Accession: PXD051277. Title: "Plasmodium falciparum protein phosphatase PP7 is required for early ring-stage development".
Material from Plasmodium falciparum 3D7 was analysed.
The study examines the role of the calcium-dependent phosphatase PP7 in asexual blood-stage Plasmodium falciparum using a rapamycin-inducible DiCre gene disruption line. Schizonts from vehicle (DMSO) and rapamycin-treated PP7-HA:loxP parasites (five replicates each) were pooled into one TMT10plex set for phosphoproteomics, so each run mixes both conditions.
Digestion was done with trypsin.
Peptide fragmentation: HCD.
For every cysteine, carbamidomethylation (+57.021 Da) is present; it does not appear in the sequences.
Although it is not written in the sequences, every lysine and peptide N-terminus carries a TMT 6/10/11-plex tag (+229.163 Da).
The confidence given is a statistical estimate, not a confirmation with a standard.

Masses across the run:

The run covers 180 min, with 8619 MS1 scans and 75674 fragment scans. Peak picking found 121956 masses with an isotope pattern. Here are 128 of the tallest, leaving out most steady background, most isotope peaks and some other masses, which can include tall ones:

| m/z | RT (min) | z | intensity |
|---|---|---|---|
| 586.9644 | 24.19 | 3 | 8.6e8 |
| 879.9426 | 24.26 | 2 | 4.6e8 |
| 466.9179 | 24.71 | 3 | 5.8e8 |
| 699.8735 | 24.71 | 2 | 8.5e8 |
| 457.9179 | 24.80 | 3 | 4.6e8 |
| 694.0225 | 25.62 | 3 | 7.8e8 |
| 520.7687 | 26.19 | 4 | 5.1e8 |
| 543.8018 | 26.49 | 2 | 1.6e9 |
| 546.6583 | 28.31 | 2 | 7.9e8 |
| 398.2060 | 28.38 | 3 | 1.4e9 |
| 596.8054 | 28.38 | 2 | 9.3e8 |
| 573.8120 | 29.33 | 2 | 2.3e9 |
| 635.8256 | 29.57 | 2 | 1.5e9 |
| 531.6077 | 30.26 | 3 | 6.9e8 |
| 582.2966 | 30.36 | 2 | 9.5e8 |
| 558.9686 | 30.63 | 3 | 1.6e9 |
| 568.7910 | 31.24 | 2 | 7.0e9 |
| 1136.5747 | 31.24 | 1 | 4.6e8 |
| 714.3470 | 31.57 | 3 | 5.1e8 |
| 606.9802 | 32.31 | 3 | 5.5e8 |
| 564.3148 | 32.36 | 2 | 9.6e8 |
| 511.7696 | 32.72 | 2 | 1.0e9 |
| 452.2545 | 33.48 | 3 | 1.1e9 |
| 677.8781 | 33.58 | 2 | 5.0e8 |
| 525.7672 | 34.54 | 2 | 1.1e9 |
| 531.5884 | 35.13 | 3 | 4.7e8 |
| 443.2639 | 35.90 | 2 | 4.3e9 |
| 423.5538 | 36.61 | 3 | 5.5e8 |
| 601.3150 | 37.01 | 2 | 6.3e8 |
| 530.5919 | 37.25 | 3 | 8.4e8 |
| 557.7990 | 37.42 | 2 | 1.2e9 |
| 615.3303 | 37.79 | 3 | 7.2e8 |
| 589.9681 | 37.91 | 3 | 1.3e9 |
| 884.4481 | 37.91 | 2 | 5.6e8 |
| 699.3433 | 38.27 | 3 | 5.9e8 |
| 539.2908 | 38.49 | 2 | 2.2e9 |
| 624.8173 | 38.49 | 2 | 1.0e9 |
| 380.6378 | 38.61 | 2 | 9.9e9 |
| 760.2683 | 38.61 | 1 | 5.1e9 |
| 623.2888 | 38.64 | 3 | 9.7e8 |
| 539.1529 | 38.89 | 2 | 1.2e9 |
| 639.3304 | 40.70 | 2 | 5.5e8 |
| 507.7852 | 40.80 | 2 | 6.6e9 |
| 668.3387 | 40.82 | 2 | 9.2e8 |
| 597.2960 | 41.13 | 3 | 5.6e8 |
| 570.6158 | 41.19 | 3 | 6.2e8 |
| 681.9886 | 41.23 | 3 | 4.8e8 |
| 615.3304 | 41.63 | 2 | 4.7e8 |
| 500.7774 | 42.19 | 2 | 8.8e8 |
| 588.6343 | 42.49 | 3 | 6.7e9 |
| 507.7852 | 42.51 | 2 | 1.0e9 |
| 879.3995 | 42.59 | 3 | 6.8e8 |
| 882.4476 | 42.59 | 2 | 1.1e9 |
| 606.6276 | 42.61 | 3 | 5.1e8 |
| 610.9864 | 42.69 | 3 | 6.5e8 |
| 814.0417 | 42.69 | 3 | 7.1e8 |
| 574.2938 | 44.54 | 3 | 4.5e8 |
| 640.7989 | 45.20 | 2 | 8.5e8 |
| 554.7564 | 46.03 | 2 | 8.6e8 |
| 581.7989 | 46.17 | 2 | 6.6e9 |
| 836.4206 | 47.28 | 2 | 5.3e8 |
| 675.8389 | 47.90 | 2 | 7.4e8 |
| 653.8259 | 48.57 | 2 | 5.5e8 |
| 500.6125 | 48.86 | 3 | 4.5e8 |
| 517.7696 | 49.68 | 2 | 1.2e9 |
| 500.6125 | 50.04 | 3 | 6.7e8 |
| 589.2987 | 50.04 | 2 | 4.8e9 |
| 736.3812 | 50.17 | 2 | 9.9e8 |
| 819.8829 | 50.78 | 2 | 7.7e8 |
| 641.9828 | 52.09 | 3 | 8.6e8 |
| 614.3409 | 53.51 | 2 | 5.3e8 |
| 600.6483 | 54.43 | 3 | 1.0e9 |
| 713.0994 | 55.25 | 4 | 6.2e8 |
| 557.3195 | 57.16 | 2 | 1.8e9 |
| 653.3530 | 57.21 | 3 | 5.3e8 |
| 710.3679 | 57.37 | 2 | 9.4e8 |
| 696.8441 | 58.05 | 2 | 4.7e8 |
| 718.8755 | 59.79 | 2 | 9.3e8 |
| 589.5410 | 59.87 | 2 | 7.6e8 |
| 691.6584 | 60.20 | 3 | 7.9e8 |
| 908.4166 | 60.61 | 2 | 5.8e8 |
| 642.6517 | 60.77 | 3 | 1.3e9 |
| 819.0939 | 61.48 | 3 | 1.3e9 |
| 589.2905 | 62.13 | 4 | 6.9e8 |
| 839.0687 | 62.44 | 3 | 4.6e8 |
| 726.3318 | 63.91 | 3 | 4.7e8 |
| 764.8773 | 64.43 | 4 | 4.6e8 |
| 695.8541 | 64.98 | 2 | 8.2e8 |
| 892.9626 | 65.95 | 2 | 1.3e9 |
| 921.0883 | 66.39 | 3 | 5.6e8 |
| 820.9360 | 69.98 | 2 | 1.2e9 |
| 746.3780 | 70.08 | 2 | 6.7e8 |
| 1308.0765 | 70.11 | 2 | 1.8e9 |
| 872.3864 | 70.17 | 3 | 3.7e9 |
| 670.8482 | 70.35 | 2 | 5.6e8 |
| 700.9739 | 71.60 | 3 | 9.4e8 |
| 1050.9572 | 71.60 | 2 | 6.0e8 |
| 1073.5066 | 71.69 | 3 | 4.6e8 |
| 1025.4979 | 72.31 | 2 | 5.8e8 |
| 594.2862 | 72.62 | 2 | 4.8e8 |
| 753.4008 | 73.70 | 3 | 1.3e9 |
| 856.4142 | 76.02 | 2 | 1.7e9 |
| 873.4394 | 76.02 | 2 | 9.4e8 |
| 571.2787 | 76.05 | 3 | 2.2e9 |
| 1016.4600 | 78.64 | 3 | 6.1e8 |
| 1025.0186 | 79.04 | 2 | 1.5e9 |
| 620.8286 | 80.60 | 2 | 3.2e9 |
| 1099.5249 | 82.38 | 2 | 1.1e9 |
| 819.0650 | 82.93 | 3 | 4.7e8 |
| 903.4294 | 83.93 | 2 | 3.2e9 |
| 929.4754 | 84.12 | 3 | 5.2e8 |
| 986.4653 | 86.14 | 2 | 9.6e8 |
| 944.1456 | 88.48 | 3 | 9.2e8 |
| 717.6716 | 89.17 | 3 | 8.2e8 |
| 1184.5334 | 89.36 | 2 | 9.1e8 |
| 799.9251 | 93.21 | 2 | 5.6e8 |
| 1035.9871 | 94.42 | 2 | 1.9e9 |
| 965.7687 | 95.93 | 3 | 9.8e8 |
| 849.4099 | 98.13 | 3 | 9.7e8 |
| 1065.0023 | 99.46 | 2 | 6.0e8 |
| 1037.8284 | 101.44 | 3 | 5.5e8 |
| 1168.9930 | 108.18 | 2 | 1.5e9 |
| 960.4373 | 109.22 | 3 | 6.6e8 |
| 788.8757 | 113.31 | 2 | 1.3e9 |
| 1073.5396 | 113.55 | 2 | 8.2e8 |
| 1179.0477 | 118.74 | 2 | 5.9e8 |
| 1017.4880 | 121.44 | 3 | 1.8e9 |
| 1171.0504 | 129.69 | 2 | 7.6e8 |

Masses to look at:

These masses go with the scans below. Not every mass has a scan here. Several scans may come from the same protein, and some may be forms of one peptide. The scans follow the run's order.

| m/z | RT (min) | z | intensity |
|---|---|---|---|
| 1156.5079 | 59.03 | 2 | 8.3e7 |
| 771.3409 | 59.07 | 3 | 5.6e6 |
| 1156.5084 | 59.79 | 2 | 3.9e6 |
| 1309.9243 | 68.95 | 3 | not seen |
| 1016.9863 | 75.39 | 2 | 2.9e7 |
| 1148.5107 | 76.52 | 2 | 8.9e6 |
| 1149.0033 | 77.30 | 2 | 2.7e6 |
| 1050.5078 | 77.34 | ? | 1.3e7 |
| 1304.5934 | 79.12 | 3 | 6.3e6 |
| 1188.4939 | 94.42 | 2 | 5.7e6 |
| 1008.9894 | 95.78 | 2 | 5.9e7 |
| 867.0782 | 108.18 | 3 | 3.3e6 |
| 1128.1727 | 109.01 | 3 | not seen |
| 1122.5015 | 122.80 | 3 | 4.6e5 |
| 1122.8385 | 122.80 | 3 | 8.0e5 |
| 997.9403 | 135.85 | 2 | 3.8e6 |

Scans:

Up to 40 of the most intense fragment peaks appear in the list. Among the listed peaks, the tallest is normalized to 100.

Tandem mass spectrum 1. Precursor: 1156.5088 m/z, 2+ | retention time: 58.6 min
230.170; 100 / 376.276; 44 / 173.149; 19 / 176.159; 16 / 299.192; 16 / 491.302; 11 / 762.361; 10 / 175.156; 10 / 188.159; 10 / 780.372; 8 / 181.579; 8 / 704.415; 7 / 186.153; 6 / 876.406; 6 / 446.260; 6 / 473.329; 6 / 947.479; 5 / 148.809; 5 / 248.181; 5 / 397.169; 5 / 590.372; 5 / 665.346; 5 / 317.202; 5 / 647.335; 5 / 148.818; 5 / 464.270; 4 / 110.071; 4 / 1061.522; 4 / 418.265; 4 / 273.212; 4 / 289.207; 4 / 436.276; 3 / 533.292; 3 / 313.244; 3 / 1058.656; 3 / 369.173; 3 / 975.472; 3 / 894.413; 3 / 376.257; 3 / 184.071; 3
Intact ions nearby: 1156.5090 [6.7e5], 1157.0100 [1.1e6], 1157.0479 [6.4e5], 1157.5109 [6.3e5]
Proposed sequence: S[+79.9663]FSNDNVNNM[+15.9949]CNVDK
Conf.: 0.55
Other contenders: SFS[+79.9663]NDNVNNM[+15.9949]CNVDK 0.40
Positional isomers that this scan does not fully resolve.
Matched peaks (first sequence):
230.170; 100 whole tag / 376.276; 44 y1 / 173.149; 19 unassigned / 176.159; 16 unassigned / 299.192; 16 unassigned / 491.302; 11 y2 / 762.361; 10 b5-H3PO4 / 175.156; 10 unassigned / 188.159; 10 unassigned / 780.372; 8 unassigned / 181.579; 8 unassigned / 704.415; 7 y4 / 186.153; 6 unassigned / 876.406; 6 b6-H3PO4 / 446.260; 6 b2-H3PO4 / 473.329; 6 unassigned / 947.479; 5 y6-CH4SO / 148.809; 5 unassigned / 248.181; 5 unassigned / 397.169; 5 b1 / 590.372; 5 y3 / 665.346; 5 unassigned / 317.202; 5 unassigned / 647.335; 5 b4-H3PO4 / 148.818; 5 unassigned / 464.270; 4 unassigned / 110.071; 4 unassigned / 1061.522; 4 y7-CH4SO / 418.265; 4 unassigned / 273.212; 4 unassigned / 289.207; 4 unassigned / 436.276; 3 unassigned / 533.292; 3 b3-H3PO4 / 313.244; 3 unassigned / 1058.656; 3 unassigned / 369.173; 3 a1 / 975.472; 3 b7-H3PO4 / 894.413; 3 unassigned / 376.257; 3 unassigned / 184.071; 3 unassigned

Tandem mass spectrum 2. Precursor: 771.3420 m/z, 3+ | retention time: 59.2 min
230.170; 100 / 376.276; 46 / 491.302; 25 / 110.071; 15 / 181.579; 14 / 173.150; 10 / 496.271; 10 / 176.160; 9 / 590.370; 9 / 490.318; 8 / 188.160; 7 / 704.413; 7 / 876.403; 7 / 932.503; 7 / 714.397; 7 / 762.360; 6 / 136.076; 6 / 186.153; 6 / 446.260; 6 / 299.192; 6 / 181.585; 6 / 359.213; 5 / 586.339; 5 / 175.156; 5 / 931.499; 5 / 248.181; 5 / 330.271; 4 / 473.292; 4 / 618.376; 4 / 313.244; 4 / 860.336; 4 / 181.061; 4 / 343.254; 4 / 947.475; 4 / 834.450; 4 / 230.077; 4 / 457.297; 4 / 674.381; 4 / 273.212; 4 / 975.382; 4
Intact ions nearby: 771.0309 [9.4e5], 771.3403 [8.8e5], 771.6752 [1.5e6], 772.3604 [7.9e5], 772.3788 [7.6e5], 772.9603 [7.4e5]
Proposed sequence: S[+79.9663]FSNDNVNNM[+15.9949]CNVDK
Conf.: 0.75
Other contenders: SFS[+79.9663]NDNVNNM[+15.9949]CNVDK 0.20
Positional isomers that this scan does not fully resolve.
Matched peaks (first sequence):
230.170; 100 whole tag / 376.276; 46 y1 / 491.302; 25 y2 / 110.071; 15 unassigned / 181.579; 14 unassigned / 173.150; 10 unassigned / 496.271; 10 unassigned / 176.160; 9 unassigned / 590.370; 9 y3 / 490.318; 8 unassigned / 188.160; 7 unassigned / 704.413; 7 y4 / 876.403; 7 b6-H3PO4 / 932.503; 7 unassigned / 714.397; 7 unassigned / 762.360; 6 b5-H3PO4 / 136.076; 6 unassigned / 186.153; 6 unassigned / 446.260; 6 b2-H3PO4 / 299.192; 6 unassigned / 181.585; 6 unassigned / 359.213; 5 unassigned / 586.339; 5 unassigned / 175.156; 5 unassigned / 931.499; 5 unassigned / 248.181; 5 unassigned / 330.271; 4 unassigned / 473.292; 4 y2-H2O / 618.376; 4 unassigned / 313.244; 4 unassigned / 860.336; 4 b5 / 181.061; 4 unassigned / 343.254; 4 unassigned / 947.475; 4 y6-CH4SO / 834.450; 4 unassigned / 230.077; 4 unassigned / 457.297; 4 unassigned / 674.381; 4 unassigned / 273.212; 4 unassigned / 975.382; 4 unassigned

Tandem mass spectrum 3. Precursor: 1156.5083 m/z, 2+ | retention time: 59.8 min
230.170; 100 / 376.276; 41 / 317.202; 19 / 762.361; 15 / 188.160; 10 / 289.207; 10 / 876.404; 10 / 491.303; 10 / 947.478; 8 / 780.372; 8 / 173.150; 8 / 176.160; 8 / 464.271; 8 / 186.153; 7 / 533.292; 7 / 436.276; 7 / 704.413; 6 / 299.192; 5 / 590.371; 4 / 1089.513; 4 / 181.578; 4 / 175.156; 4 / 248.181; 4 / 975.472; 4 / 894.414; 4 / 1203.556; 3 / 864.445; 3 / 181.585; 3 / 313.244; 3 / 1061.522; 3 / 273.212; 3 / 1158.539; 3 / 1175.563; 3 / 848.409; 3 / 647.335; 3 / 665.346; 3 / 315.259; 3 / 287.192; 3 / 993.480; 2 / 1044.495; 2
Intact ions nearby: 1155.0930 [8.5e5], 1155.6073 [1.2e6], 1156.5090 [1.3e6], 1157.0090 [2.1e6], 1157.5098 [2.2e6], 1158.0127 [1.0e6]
Proposed sequence: SFS[+79.9663]NDNVNNM[+15.9949]CNVDK
Conf.: 0.99
Matched peaks:
230.170; 100 whole tag / 376.276; 41 y1 / 317.202; 19 b1 / 762.361; 15 b5-H3PO4 / 188.160; 10 unassigned / 289.207; 10 a1 / 876.404; 10 b6-H3PO4 / 491.303; 10 y2 / 947.478; 8 y6-CH4SO / 780.372; 8 unassigned / 173.150; 8 unassigned / 176.160; 8 unassigned / 464.271; 8 b2 / 186.153; 7 unassigned / 533.292; 7 b3-H3PO4 / 436.276; 7 a2 / 704.413; 6 y4 / 299.192; 5 unassigned / 590.371; 4 y3 / 1089.513; 4 b8-H3PO4 / 181.578; 4 unassigned / 175.156; 4 unassigned / 248.181; 4 unassigned / 975.472; 4 b7-H3PO4 / 894.414; 4 unassigned / 1203.556; 3 b9-H3PO4 / 864.445; 3 y5 / 181.585; 3 unassigned / 313.244; 3 unassigned / 1061.522; 3 y7-CH4SO / 273.212; 3 unassigned / 1158.539; 3 unassigned / 1175.563; 3 y8-CH4SO / 848.409; 3 unassigned / 647.335; 3 b4-H3PO4 / 665.346; 3 unassigned / 315.259; 3 unassigned / 287.192; 3 unassigned / 993.480; 2 unassigned / 1044.495; 2 unassigned

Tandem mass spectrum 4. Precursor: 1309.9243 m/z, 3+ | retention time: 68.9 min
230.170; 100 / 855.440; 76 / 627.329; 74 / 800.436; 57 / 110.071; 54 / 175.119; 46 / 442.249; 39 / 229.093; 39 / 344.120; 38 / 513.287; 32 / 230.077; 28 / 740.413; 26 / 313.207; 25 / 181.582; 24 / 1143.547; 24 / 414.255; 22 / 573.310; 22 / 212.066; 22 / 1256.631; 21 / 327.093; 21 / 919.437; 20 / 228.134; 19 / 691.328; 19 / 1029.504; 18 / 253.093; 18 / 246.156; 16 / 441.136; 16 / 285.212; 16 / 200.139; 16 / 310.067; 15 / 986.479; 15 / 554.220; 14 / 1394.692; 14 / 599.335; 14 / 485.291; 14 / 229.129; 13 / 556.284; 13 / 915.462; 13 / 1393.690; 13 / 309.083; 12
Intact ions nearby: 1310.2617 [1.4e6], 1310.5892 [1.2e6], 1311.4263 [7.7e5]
Proposed sequence: M[+15.9949]EANLDMNNDNINNDNINNDHLNNDNINNVAR via the M+1 peak
Conf.: 0.75
Matched peaks:
230.170; 100 whole tag / 855.440; 76 b6-CH4SO / 627.329; 74 b4-CH4SO / 800.436; 57 y7 / 110.071; 54 H immonium / 175.119; 46 y1 / 442.249; 39 b2-CH4SO / 229.093; 39 unassigned / 344.120; 38 internal-NND / 513.287; 32 b3-CH4SO / 230.077; 28 unassigned / 740.413; 26 b5-CH4SO / 313.207; 25 unassigned / 181.582; 24 unassigned / 1143.547; 24 y10 / 414.255; 22 unassigned / 573.310; 22 y5 / 212.066; 22 unassigned / 1256.631; 21 y11 / 327.093; 21 unassigned / 919.437; 20 b6 / 228.134; 19 unassigned / 691.328; 19 b4 / 1029.504; 18 y9 / 253.093; 18 unassigned / 246.156; 16 y2 / 441.136; 16 unassigned / 285.212; 16 unassigned / 200.139; 16 unassigned / 310.067; 15 unassigned / 986.479; 15 b7-CH4SO / 554.220; 14 unassigned / 1394.692; 14 y12 isotope / 599.335; 14 unassigned / 485.291; 14 unassigned / 229.129; 13 y2-NH3 / 556.284; 13 y5-NH3 / 915.462; 13 y8 / 1393.690; 13 y12 / 309.083; 12 unassigned

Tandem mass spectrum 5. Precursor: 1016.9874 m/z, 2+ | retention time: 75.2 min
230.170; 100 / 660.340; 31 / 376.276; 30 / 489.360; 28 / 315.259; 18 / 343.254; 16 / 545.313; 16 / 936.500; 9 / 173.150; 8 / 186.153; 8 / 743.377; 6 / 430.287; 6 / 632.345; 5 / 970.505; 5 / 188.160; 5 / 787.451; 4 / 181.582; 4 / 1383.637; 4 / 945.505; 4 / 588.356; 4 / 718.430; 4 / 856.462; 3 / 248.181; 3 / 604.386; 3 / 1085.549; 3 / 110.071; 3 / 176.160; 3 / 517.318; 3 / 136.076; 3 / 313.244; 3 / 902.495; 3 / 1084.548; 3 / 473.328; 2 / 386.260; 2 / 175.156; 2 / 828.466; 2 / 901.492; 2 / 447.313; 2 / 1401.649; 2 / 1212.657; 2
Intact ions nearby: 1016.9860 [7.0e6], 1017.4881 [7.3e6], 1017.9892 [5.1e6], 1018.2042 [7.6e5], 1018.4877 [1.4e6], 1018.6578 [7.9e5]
Proposed sequence: ISDDM[+15.9949]LNNS[+79.9663]NDIK
Conf.: 0.99
Matched peaks:
230.170; 100 whole tag / 660.340; 31 b4 / 376.276; 30 y1 / 489.360; 28 y2 / 315.259; 18 a1 / 343.254; 16 b1 / 545.313; 16 b3 / 936.500; 9 unassigned / 173.150; 8 unassigned / 186.153; 8 unassigned / 743.377; 6 b5-CH4SO / 430.287; 6 b2 / 632.345; 5 a4 / 970.505; 5 b7-CH4SO / 188.160; 5 unassigned / 787.451; 4 y5-H3PO4 / 181.582; 4 unassigned / 1383.637; 4 unassigned / 945.505; 4 unassigned / 588.356; 4 unassigned / 718.430; 4 y4 / 856.462; 3 b6-CH4SO / 248.181; 3 unassigned / 604.386; 3 y3 / 1085.549; 3 b8-CH4SO isotope / 110.071; 3 unassigned / 176.160; 3 unassigned / 517.318; 3 a3 / 136.076; 3 unassigned / 313.244; 3 unassigned / 902.495; 3 y6-H3PO4 isotope / 1084.548; 3 b8-CH4SO / 473.328; 2 unassigned / 386.260; 2 unassigned / 175.156; 2 unassigned / 828.466; 2 unassigned / 901.492; 2 y6-H3PO4 / 447.313; 2 unassigned / 1401.649; 2 unassigned / 1212.657; 2 unassigned

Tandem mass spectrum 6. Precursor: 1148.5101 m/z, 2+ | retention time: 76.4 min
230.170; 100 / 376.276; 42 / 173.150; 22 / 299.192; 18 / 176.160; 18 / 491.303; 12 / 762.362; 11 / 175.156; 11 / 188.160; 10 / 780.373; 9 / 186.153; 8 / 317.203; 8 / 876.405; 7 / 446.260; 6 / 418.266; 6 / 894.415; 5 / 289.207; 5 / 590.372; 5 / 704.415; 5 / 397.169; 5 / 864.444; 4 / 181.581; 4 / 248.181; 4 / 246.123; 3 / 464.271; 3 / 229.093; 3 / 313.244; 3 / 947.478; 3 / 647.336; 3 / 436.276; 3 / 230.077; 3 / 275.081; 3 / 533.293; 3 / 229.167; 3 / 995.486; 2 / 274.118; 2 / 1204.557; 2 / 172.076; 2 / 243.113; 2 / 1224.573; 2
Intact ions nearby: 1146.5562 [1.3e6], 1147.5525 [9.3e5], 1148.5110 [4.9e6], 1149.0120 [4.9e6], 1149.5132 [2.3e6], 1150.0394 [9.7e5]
Relative to scan 3, the neutral mass is about 16.00 Da lighter. Recurring here: scan 3's y1, y2, y3, y4 and y5.
Proposed sequence: S[+79.9663]FSNDNVNNMCNVDK
Conf.: 0.55
Other contenders: SFS[+79.9663]NDNVNNMCNVDK 0.40
Positional isomers that this scan does not fully resolve.
Matched peaks (first sequence):
230.170; 100 whole tag / 376.276; 42 y1 / 173.150; 22 unassigned / 299.192; 18 unassigned / 176.160; 18 unassigned / 491.303; 12 y2 / 762.362; 11 b5-H3PO4 / 175.156; 11 unassigned / 188.160; 10 unassigned / 780.373; 9 unassigned / 186.153; 8 unassigned / 317.203; 8 unassigned / 876.405; 7 b6-H3PO4 / 446.260; 6 b2-H3PO4 / 418.266; 6 unassigned / 894.415; 5 unassigned / 289.207; 5 unassigned / 590.372; 5 y3 / 704.415; 5 y4 / 397.169; 5 b1 / 864.444; 4 y5 / 181.581; 4 unassigned / 248.181; 4 unassigned / 246.123; 3 unassigned / 464.271; 3 unassigned / 229.093; 3 unassigned / 313.244; 3 unassigned / 947.478; 3 unassigned / 647.336; 3 b4-H3PO4 / 436.276; 3 unassigned / 230.077; 3 unassigned / 275.081; 3 unassigned / 533.293; 3 b3-H3PO4 / 229.167; 3 unassigned / 995.486; 2 y6 / 274.118; 2 unassigned / 1204.557; 2 unassigned / 172.076; 2 unassigned / 243.113; 2 unassigned / 1224.573; 2 unassigned

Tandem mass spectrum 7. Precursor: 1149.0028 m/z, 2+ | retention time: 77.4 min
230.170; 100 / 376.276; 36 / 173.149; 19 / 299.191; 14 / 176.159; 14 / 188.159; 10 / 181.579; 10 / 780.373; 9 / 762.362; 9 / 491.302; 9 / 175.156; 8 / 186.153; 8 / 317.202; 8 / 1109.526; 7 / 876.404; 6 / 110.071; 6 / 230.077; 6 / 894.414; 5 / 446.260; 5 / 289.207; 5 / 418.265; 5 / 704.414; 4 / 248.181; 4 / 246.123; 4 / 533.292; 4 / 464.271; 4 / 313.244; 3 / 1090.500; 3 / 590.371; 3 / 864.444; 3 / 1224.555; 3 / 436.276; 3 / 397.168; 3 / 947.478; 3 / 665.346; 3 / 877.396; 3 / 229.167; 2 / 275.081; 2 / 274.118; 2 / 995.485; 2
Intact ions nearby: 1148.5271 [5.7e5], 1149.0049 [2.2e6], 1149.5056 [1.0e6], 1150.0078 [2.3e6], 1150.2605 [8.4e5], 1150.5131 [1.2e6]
Relative to scan 3, this peptide measures about 15.01 Da lighter. The peaks in common include scan 3's b1, b2, y1, y2, y3, y4 and y5.
Proposed sequence: SFS[+79.9663]NDNVN[+0.9840]NMCNVDK
Conf.: 0.90
Matched peaks:
230.170; 100 whole tag / 376.276; 36 y1 / 173.149; 19 unassigned / 299.191; 14 unassigned / 176.159; 14 unassigned / 188.159; 10 unassigned / 181.579; 10 unassigned / 780.373; 9 unassigned / 762.362; 9 b5-H3PO4 / 491.302; 9 y2 / 175.156; 8 unassigned / 186.153; 8 unassigned / 317.202; 8 b1 / 1109.526; 7 y7 / 876.404; 6 b6-H3PO4 / 110.071; 6 unassigned / 230.077; 6 unassigned / 894.414; 5 unassigned / 446.260; 5 b2-H2O / 289.207; 5 a1 / 418.265; 5 unassigned / 704.414; 4 y4 / 248.181; 4 unassigned / 246.123; 4 unassigned / 533.292; 4 b3-H3PO4 / 464.271; 4 b2 / 313.244; 3 unassigned / 1090.500; 3 b8-H3PO4 / 590.371; 3 y3 / 864.444; 3 y5 / 1224.555; 3 y8 / 436.276; 3 a2 / 397.168; 3 unassigned / 947.478; 3 unassigned / 665.346; 3 unassigned / 877.396; 3 unassigned / 229.167; 2 unassigned / 275.081; 2 unassigned / 274.118; 2 unassigned / 995.485; 2 y6

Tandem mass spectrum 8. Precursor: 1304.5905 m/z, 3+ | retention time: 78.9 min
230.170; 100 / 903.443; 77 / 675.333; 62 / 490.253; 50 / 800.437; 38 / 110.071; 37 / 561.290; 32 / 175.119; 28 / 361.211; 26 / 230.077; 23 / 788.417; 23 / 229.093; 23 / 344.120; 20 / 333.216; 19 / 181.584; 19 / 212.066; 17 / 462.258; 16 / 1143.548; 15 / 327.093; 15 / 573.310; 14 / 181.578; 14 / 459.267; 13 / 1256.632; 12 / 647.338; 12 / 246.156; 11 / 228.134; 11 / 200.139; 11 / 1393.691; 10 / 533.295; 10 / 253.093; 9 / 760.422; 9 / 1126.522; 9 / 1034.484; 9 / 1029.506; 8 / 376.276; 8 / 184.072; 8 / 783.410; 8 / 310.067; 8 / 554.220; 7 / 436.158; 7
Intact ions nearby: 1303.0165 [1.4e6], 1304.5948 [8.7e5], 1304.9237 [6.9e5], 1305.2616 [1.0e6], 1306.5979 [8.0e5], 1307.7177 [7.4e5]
Proposed sequence: MEANLDMNNDNINNDNINNDHLNNDNINNVAR via the M+1 peak
Conf.: 0.40
Other contenders: MEANLDMNN[+0.9840]DNINNDNINNDHLNNDNINNVAR 0.10; MEANLDMNNDNINN[+0.9840]DNINNDHLNNDNINNVAR 0.10; MEANLDMNNDNINNDN[+0.9840]INNDHLNNDNINNVAR 0.10
The extra dalton could be deamidation or an isotope peak.
Matched peaks (first sequence):
230.170; 100 whole tag / 903.443; 77 b6 / 675.333; 62 b4 / 490.253; 50 b2 / 800.437; 38 y7 / 110.071; 37 H immonium / 561.290; 32 b3 / 175.119; 28 y1 / 361.211; 26 b1 / 230.077; 23 internal-ND / 788.417; 23 b5 / 229.093; 23 internal-NN / 344.120; 20 internal-NND / 333.216; 19 a1 / 181.584; 19 unassigned / 212.066; 17 unassigned / 462.258; 16 a2 / 1143.548; 15 y10 / 327.093; 15 unassigned / 573.310; 14 y5 / 181.578; 14 unassigned / 459.267; 13 y4 / 1256.632; 12 y11 / 647.338; 12 a4 / 246.156; 11 y2 / 228.134; 11 internal-NL / 200.139; 11 internal-NL-CO / 1393.691; 10 y12 / 533.295; 10 a3 / 253.093; 9 internal-DH / 760.422; 9 a5 / 1126.522; 9 y10-NH3 / 1034.484; 9 b7 / 1029.506; 8 y9 / 376.276; 8 unassigned / 184.072; 8 unassigned / 783.410; 8 y7-NH3 / 310.067; 8 unassigned / 554.220; 7 unassigned / 436.158; 7 unassigned

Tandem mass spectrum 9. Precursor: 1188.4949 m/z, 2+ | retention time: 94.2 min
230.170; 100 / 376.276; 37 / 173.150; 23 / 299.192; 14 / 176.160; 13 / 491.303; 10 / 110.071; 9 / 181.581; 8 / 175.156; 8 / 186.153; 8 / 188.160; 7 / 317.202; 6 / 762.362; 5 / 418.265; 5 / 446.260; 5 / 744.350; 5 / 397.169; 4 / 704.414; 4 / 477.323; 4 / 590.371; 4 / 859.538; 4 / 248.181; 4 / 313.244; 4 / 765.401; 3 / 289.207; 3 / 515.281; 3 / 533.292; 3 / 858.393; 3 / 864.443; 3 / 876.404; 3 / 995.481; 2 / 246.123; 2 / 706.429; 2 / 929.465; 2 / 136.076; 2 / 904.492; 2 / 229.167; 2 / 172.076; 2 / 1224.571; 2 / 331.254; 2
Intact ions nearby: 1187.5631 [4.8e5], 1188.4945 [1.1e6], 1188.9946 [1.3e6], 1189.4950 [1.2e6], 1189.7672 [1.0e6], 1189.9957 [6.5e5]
Relative to scan 3, the neutral mass is about 63.97 Da heavier. Recurring here: scan 3's y1, y2, y3, y4 and y5.
Proposed sequence: S[+79.9663]FS[+79.9663]NDNVNNMCNVDK
Conf.: 0.99
Matched peaks:
230.170; 100 whole tag / 376.276; 37 y1 / 173.150; 23 unassigned / 299.192; 14 unassigned / 176.160; 13 unassigned / 491.303; 10 y2 / 110.071; 9 unassigned / 181.581; 8 unassigned / 175.156; 8 unassigned / 186.153; 8 unassigned / 188.160; 7 unassigned / 317.202; 6 unassigned / 762.362; 5 unassigned / 418.265; 5 unassigned / 446.260; 5 b2-H3PO4 / 744.350; 5 unassigned / 397.169; 4 b1 / 704.414; 4 y4 / 477.323; 4 unassigned / 590.371; 4 y3 / 859.538; 4 unassigned / 248.181; 4 unassigned / 313.244; 4 unassigned / 765.401; 3 unassigned / 289.207; 3 unassigned / 515.281; 3 unassigned / 533.292; 3 unassigned / 858.393; 3 unassigned / 864.443; 3 y5 / 876.404; 3 unassigned / 995.481; 2 y6 / 246.123; 2 unassigned / 706.429; 2 unassigned / 929.465; 2 unassigned / 136.076; 2 unassigned / 904.492; 2 unassigned / 229.167; 2 unassigned / 172.076; 2 unassigned / 1224.571; 2 unassigned / 331.254; 2 unassigned

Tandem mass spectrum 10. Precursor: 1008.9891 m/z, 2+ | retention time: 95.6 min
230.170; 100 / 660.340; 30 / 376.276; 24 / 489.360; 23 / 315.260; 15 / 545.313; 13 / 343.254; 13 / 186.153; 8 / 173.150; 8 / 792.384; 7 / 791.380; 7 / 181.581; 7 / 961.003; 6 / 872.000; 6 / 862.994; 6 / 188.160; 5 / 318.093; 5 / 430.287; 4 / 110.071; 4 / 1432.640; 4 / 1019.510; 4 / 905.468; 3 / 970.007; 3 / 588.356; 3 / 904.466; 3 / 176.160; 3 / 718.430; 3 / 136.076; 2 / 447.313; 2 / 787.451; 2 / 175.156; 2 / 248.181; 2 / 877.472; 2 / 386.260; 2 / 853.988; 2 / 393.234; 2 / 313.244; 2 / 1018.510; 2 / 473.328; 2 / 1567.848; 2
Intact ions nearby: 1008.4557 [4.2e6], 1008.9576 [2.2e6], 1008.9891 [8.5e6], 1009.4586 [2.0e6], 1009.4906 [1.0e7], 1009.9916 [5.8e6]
Relative to scan 5, the neutral mass is about 16.00 Da lighter. The peaks in common include scan 5's b1, b2, b3, b4, y1, y2 and y4.
Proposed sequence: ISDDMLNNS[+79.9663]NDIK
Conf.: 0.99
Matched peaks:
230.170; 100 whole tag / 660.340; 30 b4 / 376.276; 24 y1 / 489.360; 23 y2 / 315.260; 15 a1 / 545.313; 13 b3 / 343.254; 13 b1 / 186.153; 8 unassigned / 173.150; 8 unassigned / 792.384; 7 unassigned / 791.380; 7 b5 / 181.581; 7 unassigned / 961.003; 6 unassigned / 872.000; 6 unassigned / 862.994; 6 unassigned / 188.160; 5 unassigned / 318.093; 5 internal-SDD / 430.287; 4 b2 / 110.071; 4 unassigned / 1432.640; 4 unassigned / 1019.510; 4 unassigned / 905.468; 3 b6 isotope / 970.007; 3 unassigned / 588.356; 3 unassigned / 904.466; 3 b6 / 176.160; 3 unassigned / 718.430; 3 y4 / 136.076; 2 unassigned / 447.313; 2 unassigned / 787.451; 2 y5-H3PO4 / 175.156; 2 unassigned / 248.181; 2 unassigned / 877.472; 2 unassigned / 386.260; 2 unassigned / 853.988; 2 unassigned / 393.234; 2 unassigned / 313.244; 2 unassigned / 1018.510; 2 b7 / 473.328; 2 unassigned / 1567.848; 2 unassigned

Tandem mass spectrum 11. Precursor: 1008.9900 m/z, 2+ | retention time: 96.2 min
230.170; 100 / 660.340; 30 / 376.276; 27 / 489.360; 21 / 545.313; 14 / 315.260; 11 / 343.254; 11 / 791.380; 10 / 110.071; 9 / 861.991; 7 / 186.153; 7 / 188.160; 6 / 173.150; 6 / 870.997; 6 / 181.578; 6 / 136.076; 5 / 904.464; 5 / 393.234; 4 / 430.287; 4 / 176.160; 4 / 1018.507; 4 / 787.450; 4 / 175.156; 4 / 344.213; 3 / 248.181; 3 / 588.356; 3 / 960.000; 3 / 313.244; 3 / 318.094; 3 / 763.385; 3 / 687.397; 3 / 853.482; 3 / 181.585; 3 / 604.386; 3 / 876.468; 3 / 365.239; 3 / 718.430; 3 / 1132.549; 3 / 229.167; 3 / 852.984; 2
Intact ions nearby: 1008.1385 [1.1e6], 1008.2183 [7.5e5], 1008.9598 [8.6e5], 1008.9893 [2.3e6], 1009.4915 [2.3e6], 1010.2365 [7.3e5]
The same precursor as scan 10. Recurring here: scan 10's b3, b4, b5, b6, b7, y1, y2 and y4.
Proposed sequence: ISDDMLNNS[+79.9663]NDIK
Conf.: 0.99
Matched peaks:
230.170; 100 whole tag / 660.340; 30 b4 / 376.276; 27 y1 / 489.360; 21 y2 / 545.313; 14 b3 / 315.260; 11 a1 / 343.254; 11 b1 / 791.380; 10 b5 / 110.071; 9 unassigned / 861.991; 7 unassigned / 186.153; 7 unassigned / 188.160; 6 unassigned / 173.150; 6 unassigned / 870.997; 6 unassigned / 181.578; 6 unassigned / 136.076; 5 unassigned / 904.464; 5 b6 / 393.234; 4 unassigned / 430.287; 4 b2 / 176.160; 4 unassigned / 1018.507; 4 b7 / 787.450; 4 y5-H3PO4 / 175.156; 4 unassigned / 344.213; 3 unassigned / 248.181; 3 unassigned / 588.356; 3 unassigned / 960.000; 3 prec-H3PO4^2+ / 313.244; 3 unassigned / 318.094; 3 internal-SDD / 763.385; 3 a5 / 687.397; 3 unassigned / 853.482; 3 unassigned / 181.585; 3 unassigned / 604.386; 3 y3 / 876.468; 3 a6 / 365.239; 3 unassigned / 718.430; 3 y4 / 1132.549; 3 b8 / 229.167; 3 unassigned / 852.984; 2 unassigned

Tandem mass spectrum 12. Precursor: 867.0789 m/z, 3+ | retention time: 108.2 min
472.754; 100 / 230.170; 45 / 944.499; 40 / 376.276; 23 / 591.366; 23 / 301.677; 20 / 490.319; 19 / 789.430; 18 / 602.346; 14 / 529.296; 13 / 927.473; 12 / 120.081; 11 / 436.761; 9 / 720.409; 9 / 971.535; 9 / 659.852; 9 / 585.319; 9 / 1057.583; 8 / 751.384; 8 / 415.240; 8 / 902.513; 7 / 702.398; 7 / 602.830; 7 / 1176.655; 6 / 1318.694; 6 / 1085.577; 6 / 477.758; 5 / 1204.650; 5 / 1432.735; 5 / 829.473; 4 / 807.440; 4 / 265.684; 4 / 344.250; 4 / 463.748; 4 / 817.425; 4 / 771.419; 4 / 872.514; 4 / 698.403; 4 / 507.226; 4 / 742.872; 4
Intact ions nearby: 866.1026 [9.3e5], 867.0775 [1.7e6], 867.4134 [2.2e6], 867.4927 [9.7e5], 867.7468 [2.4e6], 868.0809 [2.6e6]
Proposed sequence: RTDINDIFNNS[+79.9663]LS[+79.9663]ETNK
Conf.: 0.99
Matched peaks:
472.754; 100 b6^2+ / 230.170; 45 whole tag / 944.499; 40 b6 / 376.276; 23 y1 / 591.366; 23 y3 / 301.677; 20 b3^2+ / 490.319; 19 y2 / 789.430; 18 y5-H3PO4 / 602.346; 14 b3 / 529.296; 13 b7^2+ / 927.473; 12 b6-NH3 / 120.081; 11 F immonium / 436.761; 9 unassigned / 720.409; 9 y4 / 971.535; 9 unassigned / 659.852; 9 b9^2+ / 585.319; 9 b3-NH3 / 1057.583; 8 b7 / 751.384; 8 b11-H3PO4^2+ / 415.240; 8 b5^2+ / 902.513; 7 y6-H3PO4 / 702.398; 7 y4-H2O / 602.830; 7 b8^2+ / 1176.655; 6 a8 / 1318.694; 6 b9 / 1085.577; 6 unassigned / 477.758; 5 unassigned / 1204.650; 5 b8 / 1432.735; 5 b10 / 829.473; 4 b5 / 807.440; 4 unassigned / 265.684; 4 unassigned / 344.250; 4 unassigned / 463.748; 4 b6-H2O^2+ / 817.425; 4 unassigned / 771.419; 4 unassigned / 872.514; 4 unassigned / 698.403; 4 b4-NH3 / 507.226; 4 unassigned / 742.872; 4 unassigned

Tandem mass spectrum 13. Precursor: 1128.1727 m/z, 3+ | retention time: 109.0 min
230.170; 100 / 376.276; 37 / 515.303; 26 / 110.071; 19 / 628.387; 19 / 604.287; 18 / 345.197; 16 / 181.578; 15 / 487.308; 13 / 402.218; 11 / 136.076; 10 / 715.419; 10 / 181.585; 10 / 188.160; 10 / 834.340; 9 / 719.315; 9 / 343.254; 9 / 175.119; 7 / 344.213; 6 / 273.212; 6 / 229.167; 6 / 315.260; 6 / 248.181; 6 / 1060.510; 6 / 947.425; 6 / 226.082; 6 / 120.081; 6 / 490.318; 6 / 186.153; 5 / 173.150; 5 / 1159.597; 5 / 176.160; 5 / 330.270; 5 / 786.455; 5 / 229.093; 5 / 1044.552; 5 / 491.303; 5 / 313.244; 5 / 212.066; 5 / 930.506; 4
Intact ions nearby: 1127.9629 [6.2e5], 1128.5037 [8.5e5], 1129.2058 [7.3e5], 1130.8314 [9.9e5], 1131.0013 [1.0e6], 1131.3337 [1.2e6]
Proposed sequence: DGILSSQNNLQNNNGSEY[+79.9663]LIDDGM[+15.9949]GTMR via the M+1 peak
Conf.: 0.45
Other contenders: DGILSSQNNLQNNNGS[+79.9663]EYLIDDGM[+15.9949]GTMR via the M+1 peak 0.20; DGILSSQNNLQNNNGSEYLIDDGM[+15.9949]GT[+79.9663]MR via the M+1 peak 0.10; DGILSSQNNLQNNNGS[+79.9663]EYLIDDGMGTM[+15.9949]R via the M+1 peak 0.10
Positional isomers that this scan does not fully resolve.
Matched peaks (first sequence):
230.170; 100 whole tag / 376.276; 37 unassigned / 515.303; 26 b3 / 110.071; 19 unassigned / 628.387; 19 b4 / 604.287; 18 y6-CH4SO / 345.197; 16 b1 / 181.578; 15 unassigned / 487.308; 13 a3 / 402.218; 11 b2 / 136.076; 10 Y immonium / 715.419; 10 b5 / 181.585; 10 unassigned / 188.160; 10 unassigned / 834.340; 9 y8-CH4SO / 719.315; 9 y7-CH4SO / 343.254; 9 unassigned / 175.119; 7 y1 / 344.213; 6 unassigned / 273.212; 6 unassigned / 229.167; 6 unassigned / 315.260; 6 unassigned / 248.181; 6 unassigned / 1060.510; 6 y10-CH4SO / 947.425; 6 y9-CH4SO / 226.082; 6 unassigned / 120.081; 6 unassigned / 490.318; 6 unassigned / 186.153; 5 unassigned / 173.150; 5 unassigned / 1159.597; 5 unassigned / 176.160; 5 unassigned / 330.270; 5 unassigned / 786.455; 5 unassigned / 229.093; 5 unassigned / 1044.552; 5 b8 / 491.303; 5 unassigned / 313.244; 5 unassigned / 212.066; 5 unassigned / 930.506; 4 b7

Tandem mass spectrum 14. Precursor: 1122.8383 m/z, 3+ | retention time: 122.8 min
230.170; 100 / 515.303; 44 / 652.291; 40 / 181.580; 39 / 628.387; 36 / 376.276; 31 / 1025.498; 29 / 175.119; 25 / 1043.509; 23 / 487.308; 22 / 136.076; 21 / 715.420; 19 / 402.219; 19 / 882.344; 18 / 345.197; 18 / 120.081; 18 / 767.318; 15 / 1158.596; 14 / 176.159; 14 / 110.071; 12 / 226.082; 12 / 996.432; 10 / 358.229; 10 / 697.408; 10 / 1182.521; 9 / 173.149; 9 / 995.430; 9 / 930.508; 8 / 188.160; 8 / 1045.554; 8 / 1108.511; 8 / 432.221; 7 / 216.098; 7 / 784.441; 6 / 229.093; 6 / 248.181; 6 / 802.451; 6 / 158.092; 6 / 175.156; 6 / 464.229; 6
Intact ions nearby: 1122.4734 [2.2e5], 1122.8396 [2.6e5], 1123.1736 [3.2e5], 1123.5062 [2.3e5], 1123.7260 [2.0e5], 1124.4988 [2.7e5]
Proposed sequence: DGILSSQNNLQNNNGS[+79.9663]EYLIDDGMGTMR via the M+1 peak
Conf.: 0.60
Other contenders: DGILSSQNNLQNNNGSEY[+79.9663]LIDDGMGTMR via the M+1 peak 0.30
Positional isomers that this scan does not fully resolve.
Matched peaks (first sequence):
230.170; 100 whole tag / 515.303; 44 b3 / 652.291; 40 y6 / 181.580; 39 unassigned / 628.387; 36 b4 / 376.276; 31 unassigned / 1025.498; 29 unassigned / 175.119; 25 y1 / 1043.509; 23 unassigned / 487.308; 22 a3 / 136.076; 21 Y immonium / 715.420; 19 b5 / 402.219; 19 b2 / 882.344; 18 y8 / 345.197; 18 b1 / 120.081; 18 unassigned / 767.318; 15 y7 / 1158.596; 14 b9 / 176.159; 14 unassigned / 110.071; 12 unassigned / 226.082; 12 unassigned / 996.432; 10 y9 isotope / 358.229; 10 unassigned / 697.408; 10 b5-H2O / 1182.521; 9 unassigned / 173.149; 9 unassigned / 995.430; 9 y9 / 930.508; 8 b7 / 188.160; 8 unassigned / 1045.554; 8 unassigned / 1108.511; 8 y10 / 432.221; 7 unassigned / 216.098; 7 internal-SQ / 784.441; 6 b6-H2O / 229.093; 6 internal-NN / 248.181; 6 unassigned / 802.451; 6 b6 / 158.092; 6 y1-NH3 / 175.156; 6 unassigned / 464.229; 6 y4

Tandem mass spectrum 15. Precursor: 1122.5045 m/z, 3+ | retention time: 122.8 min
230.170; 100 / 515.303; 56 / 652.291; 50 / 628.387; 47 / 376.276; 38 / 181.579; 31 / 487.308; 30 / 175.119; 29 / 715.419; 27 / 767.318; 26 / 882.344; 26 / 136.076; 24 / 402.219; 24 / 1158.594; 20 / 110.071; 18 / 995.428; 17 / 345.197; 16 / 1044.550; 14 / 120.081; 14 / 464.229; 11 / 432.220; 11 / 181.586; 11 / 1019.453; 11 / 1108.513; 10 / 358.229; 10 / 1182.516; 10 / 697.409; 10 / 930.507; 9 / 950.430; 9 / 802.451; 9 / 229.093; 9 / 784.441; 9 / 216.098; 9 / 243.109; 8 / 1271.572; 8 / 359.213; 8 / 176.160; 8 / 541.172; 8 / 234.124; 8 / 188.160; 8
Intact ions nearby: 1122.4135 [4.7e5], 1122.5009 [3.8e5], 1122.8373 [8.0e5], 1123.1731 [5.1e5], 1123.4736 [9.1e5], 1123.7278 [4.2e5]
Proposed sequence: DGILSSQNNLQNNNGS[+79.9663]EYLIDDGMGTMR
Conf.: 0.95
Matched peaks:
230.170; 100 whole tag / 515.303; 56 b3 / 652.291; 50 y6 / 628.387; 47 b4 / 376.276; 38 unassigned / 181.579; 31 unassigned / 487.308; 30 a3 / 175.119; 29 y1 / 715.419; 27 b5 / 767.318; 26 y7 / 882.344; 26 y8 / 136.076; 24 Y immonium / 402.219; 24 b2 / 1158.594; 20 b9 / 110.071; 18 unassigned / 995.428; 17 y9 / 345.197; 16 b1 / 1044.550; 14 b8 / 120.081; 14 unassigned / 464.229; 11 y4 / 432.220; 11 unassigned / 181.586; 11 unassigned / 1019.453; 11 unassigned / 1108.513; 10 y10 / 358.229; 10 unassigned / 1182.516; 10 unassigned / 697.409; 10 b5-H2O / 930.507; 9 b7 / 950.430; 9 unassigned / 802.451; 9 b6 / 229.093; 9 internal-NN / 784.441; 9 b6-H2O / 216.098; 9 internal-SQ / 243.109; 8 internal-QN / 1271.572; 8 y11 / 359.213; 8 unassigned / 176.160; 8 unassigned / 541.172; 8 unassigned / 234.124; 8 unassigned / 188.160; 8 unassigned

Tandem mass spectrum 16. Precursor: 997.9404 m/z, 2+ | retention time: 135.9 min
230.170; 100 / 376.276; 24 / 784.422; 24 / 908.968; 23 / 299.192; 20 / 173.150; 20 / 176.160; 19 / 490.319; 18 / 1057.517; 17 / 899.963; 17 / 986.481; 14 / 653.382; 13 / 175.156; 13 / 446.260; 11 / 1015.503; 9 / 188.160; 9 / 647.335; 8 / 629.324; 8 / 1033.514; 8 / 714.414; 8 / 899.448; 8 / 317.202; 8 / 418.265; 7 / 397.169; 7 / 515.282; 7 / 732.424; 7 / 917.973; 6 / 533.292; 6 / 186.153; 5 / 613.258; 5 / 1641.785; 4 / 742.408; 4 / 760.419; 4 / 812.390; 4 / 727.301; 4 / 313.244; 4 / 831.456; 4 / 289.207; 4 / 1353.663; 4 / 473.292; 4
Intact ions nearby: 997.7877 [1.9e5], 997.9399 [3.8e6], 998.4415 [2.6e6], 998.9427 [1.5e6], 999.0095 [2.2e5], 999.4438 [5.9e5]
Proposed sequence: S[+79.9663]FSNIAS[+79.9663]DMYNK
Conf.: 0.95
Other contenders: S[+79.9663]FS[+79.9663]NIASDMYNK 0.05
Positional isomers that this scan does not fully resolve.
Matched peaks (first sequence):
230.170; 100 whole tag / 376.276; 24 y1 / 784.422; 24 y4 / 908.968; 23 unassigned / 299.192; 20 unassigned / 173.150; 20 unassigned / 176.160; 19 unassigned / 490.319; 18 y2 / 1057.517; 17 unassigned / 899.963; 17 unassigned / 986.481; 14 unassigned / 653.382; 13 y3 / 175.156; 13 unassigned / 446.260; 11 b2-H3PO4 / 1015.503; 9 unassigned / 188.160; 9 unassigned / 647.335; 8 b4-H3PO4 / 629.324; 8 unassigned / 1033.514; 8 unassigned / 714.414; 8 unassigned / 899.448; 8 y5 / 317.202; 8 unassigned / 418.265; 7 unassigned / 397.169; 7 b1 / 515.282; 7 unassigned / 732.424; 7 unassigned / 917.973; 6 unassigned / 533.292; 6 b3-H3PO4 / 186.153; 5 unassigned / 613.258; 5 b3-H2O / 1641.785; 4 unassigned / 742.408; 4 unassigned / 760.419; 4 b5-H3PO4 / 812.390; 4 unassigned / 727.301; 4 b4-H2O / 313.244; 4 unassigned / 831.456; 4 b6-H3PO4 / 289.207; 4 unassigned / 1353.663; 4 y10-H3PO4 / 473.292; 4 y2-NH3

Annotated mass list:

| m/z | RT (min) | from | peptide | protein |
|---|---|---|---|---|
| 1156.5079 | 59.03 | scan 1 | S[+79.9663]FSNDNVNNM[+15.9949]CNVDK (site uncertain) | Uncharacterized protein (Q8I259) |
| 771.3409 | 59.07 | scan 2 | S[+79.9663]FSNDNVNNM[+15.9949]CNVDK (site uncertain) | Uncharacterized protein (Q8I259) |
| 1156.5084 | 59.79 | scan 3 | SFS[+79.9663]NDNVNNM[+15.9949]CNVDK | Uncharacterized protein (Q8I259) |
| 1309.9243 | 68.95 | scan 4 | M[+15.9949]EANLDMNNDNINNDNINNDHLNNDNINNVAR via the M+1 peak (uncertain) | Uncharacterized protein (Q8I259), if the peptide is right |
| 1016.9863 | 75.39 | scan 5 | ISDDM[+15.9949]LNNS[+79.9663]NDIK | Uncharacterized protein (Q8I259) |
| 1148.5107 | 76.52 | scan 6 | S[+79.9663]FSNDNVNNMCNVDK (site uncertain) | Uncharacterized protein (Q8I259) |
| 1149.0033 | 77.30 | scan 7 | SFS[+79.9663]NDNVN[+0.9840]NMCNVDK | Uncharacterized protein (Q8I259) |
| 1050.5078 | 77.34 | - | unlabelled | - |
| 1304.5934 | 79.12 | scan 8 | MEANLDMNNDNINNDNINNDHLNNDNINNVAR via the M+1 peak (only a guess) | Uncharacterized protein (Q8I259), if the peptide is right |
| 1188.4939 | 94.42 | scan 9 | S[+79.9663]FS[+79.9663]NDNVNNMCNVDK | Uncharacterized protein (Q8I259) |
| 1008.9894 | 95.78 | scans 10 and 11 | ISDDMLNNS[+79.9663]NDIK | Uncharacterized protein (Q8I259) |
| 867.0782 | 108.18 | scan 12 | RTDINDIFNNS[+79.9663]LS[+79.9663]ETNK | Uncharacterized protein (Q8I259) |
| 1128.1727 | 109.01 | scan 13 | DGILSSQNNLQNNNGSEY[+79.9663]LIDDGM[+15.9949]GTMR via the M+1 peak (site uncertain) | Uncharacterized protein (Q8I259) |
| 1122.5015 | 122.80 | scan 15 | DGILSSQNNLQNNNGS[+79.9663]EYLIDDGMGTMR | Uncharacterized protein (Q8I259) |
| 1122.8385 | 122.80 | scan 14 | DGILSSQNNLQNNNGS[+79.9663]EYLIDDGMGTMR via the M+1 peak (site uncertain) | Uncharacterized protein (Q8I259) |
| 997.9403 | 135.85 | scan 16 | S[+79.9663]FSNIAS[+79.9663]DMYNK (site uncertain) | Uncharacterized protein (Q8I259) |

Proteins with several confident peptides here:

- Scans 1, 2, 3, 5, 6, 7, 9, 10, 11, 12, 13, 14, 15 and 16: 5 peptides of Uncharacterized protein (PF3D7_0108300, Q8I259). These scans cover residues 518-529, 909-949, 1006-1020 and 1084-1100 of its 2221 residues. Scans 4 and 8 may belong here too.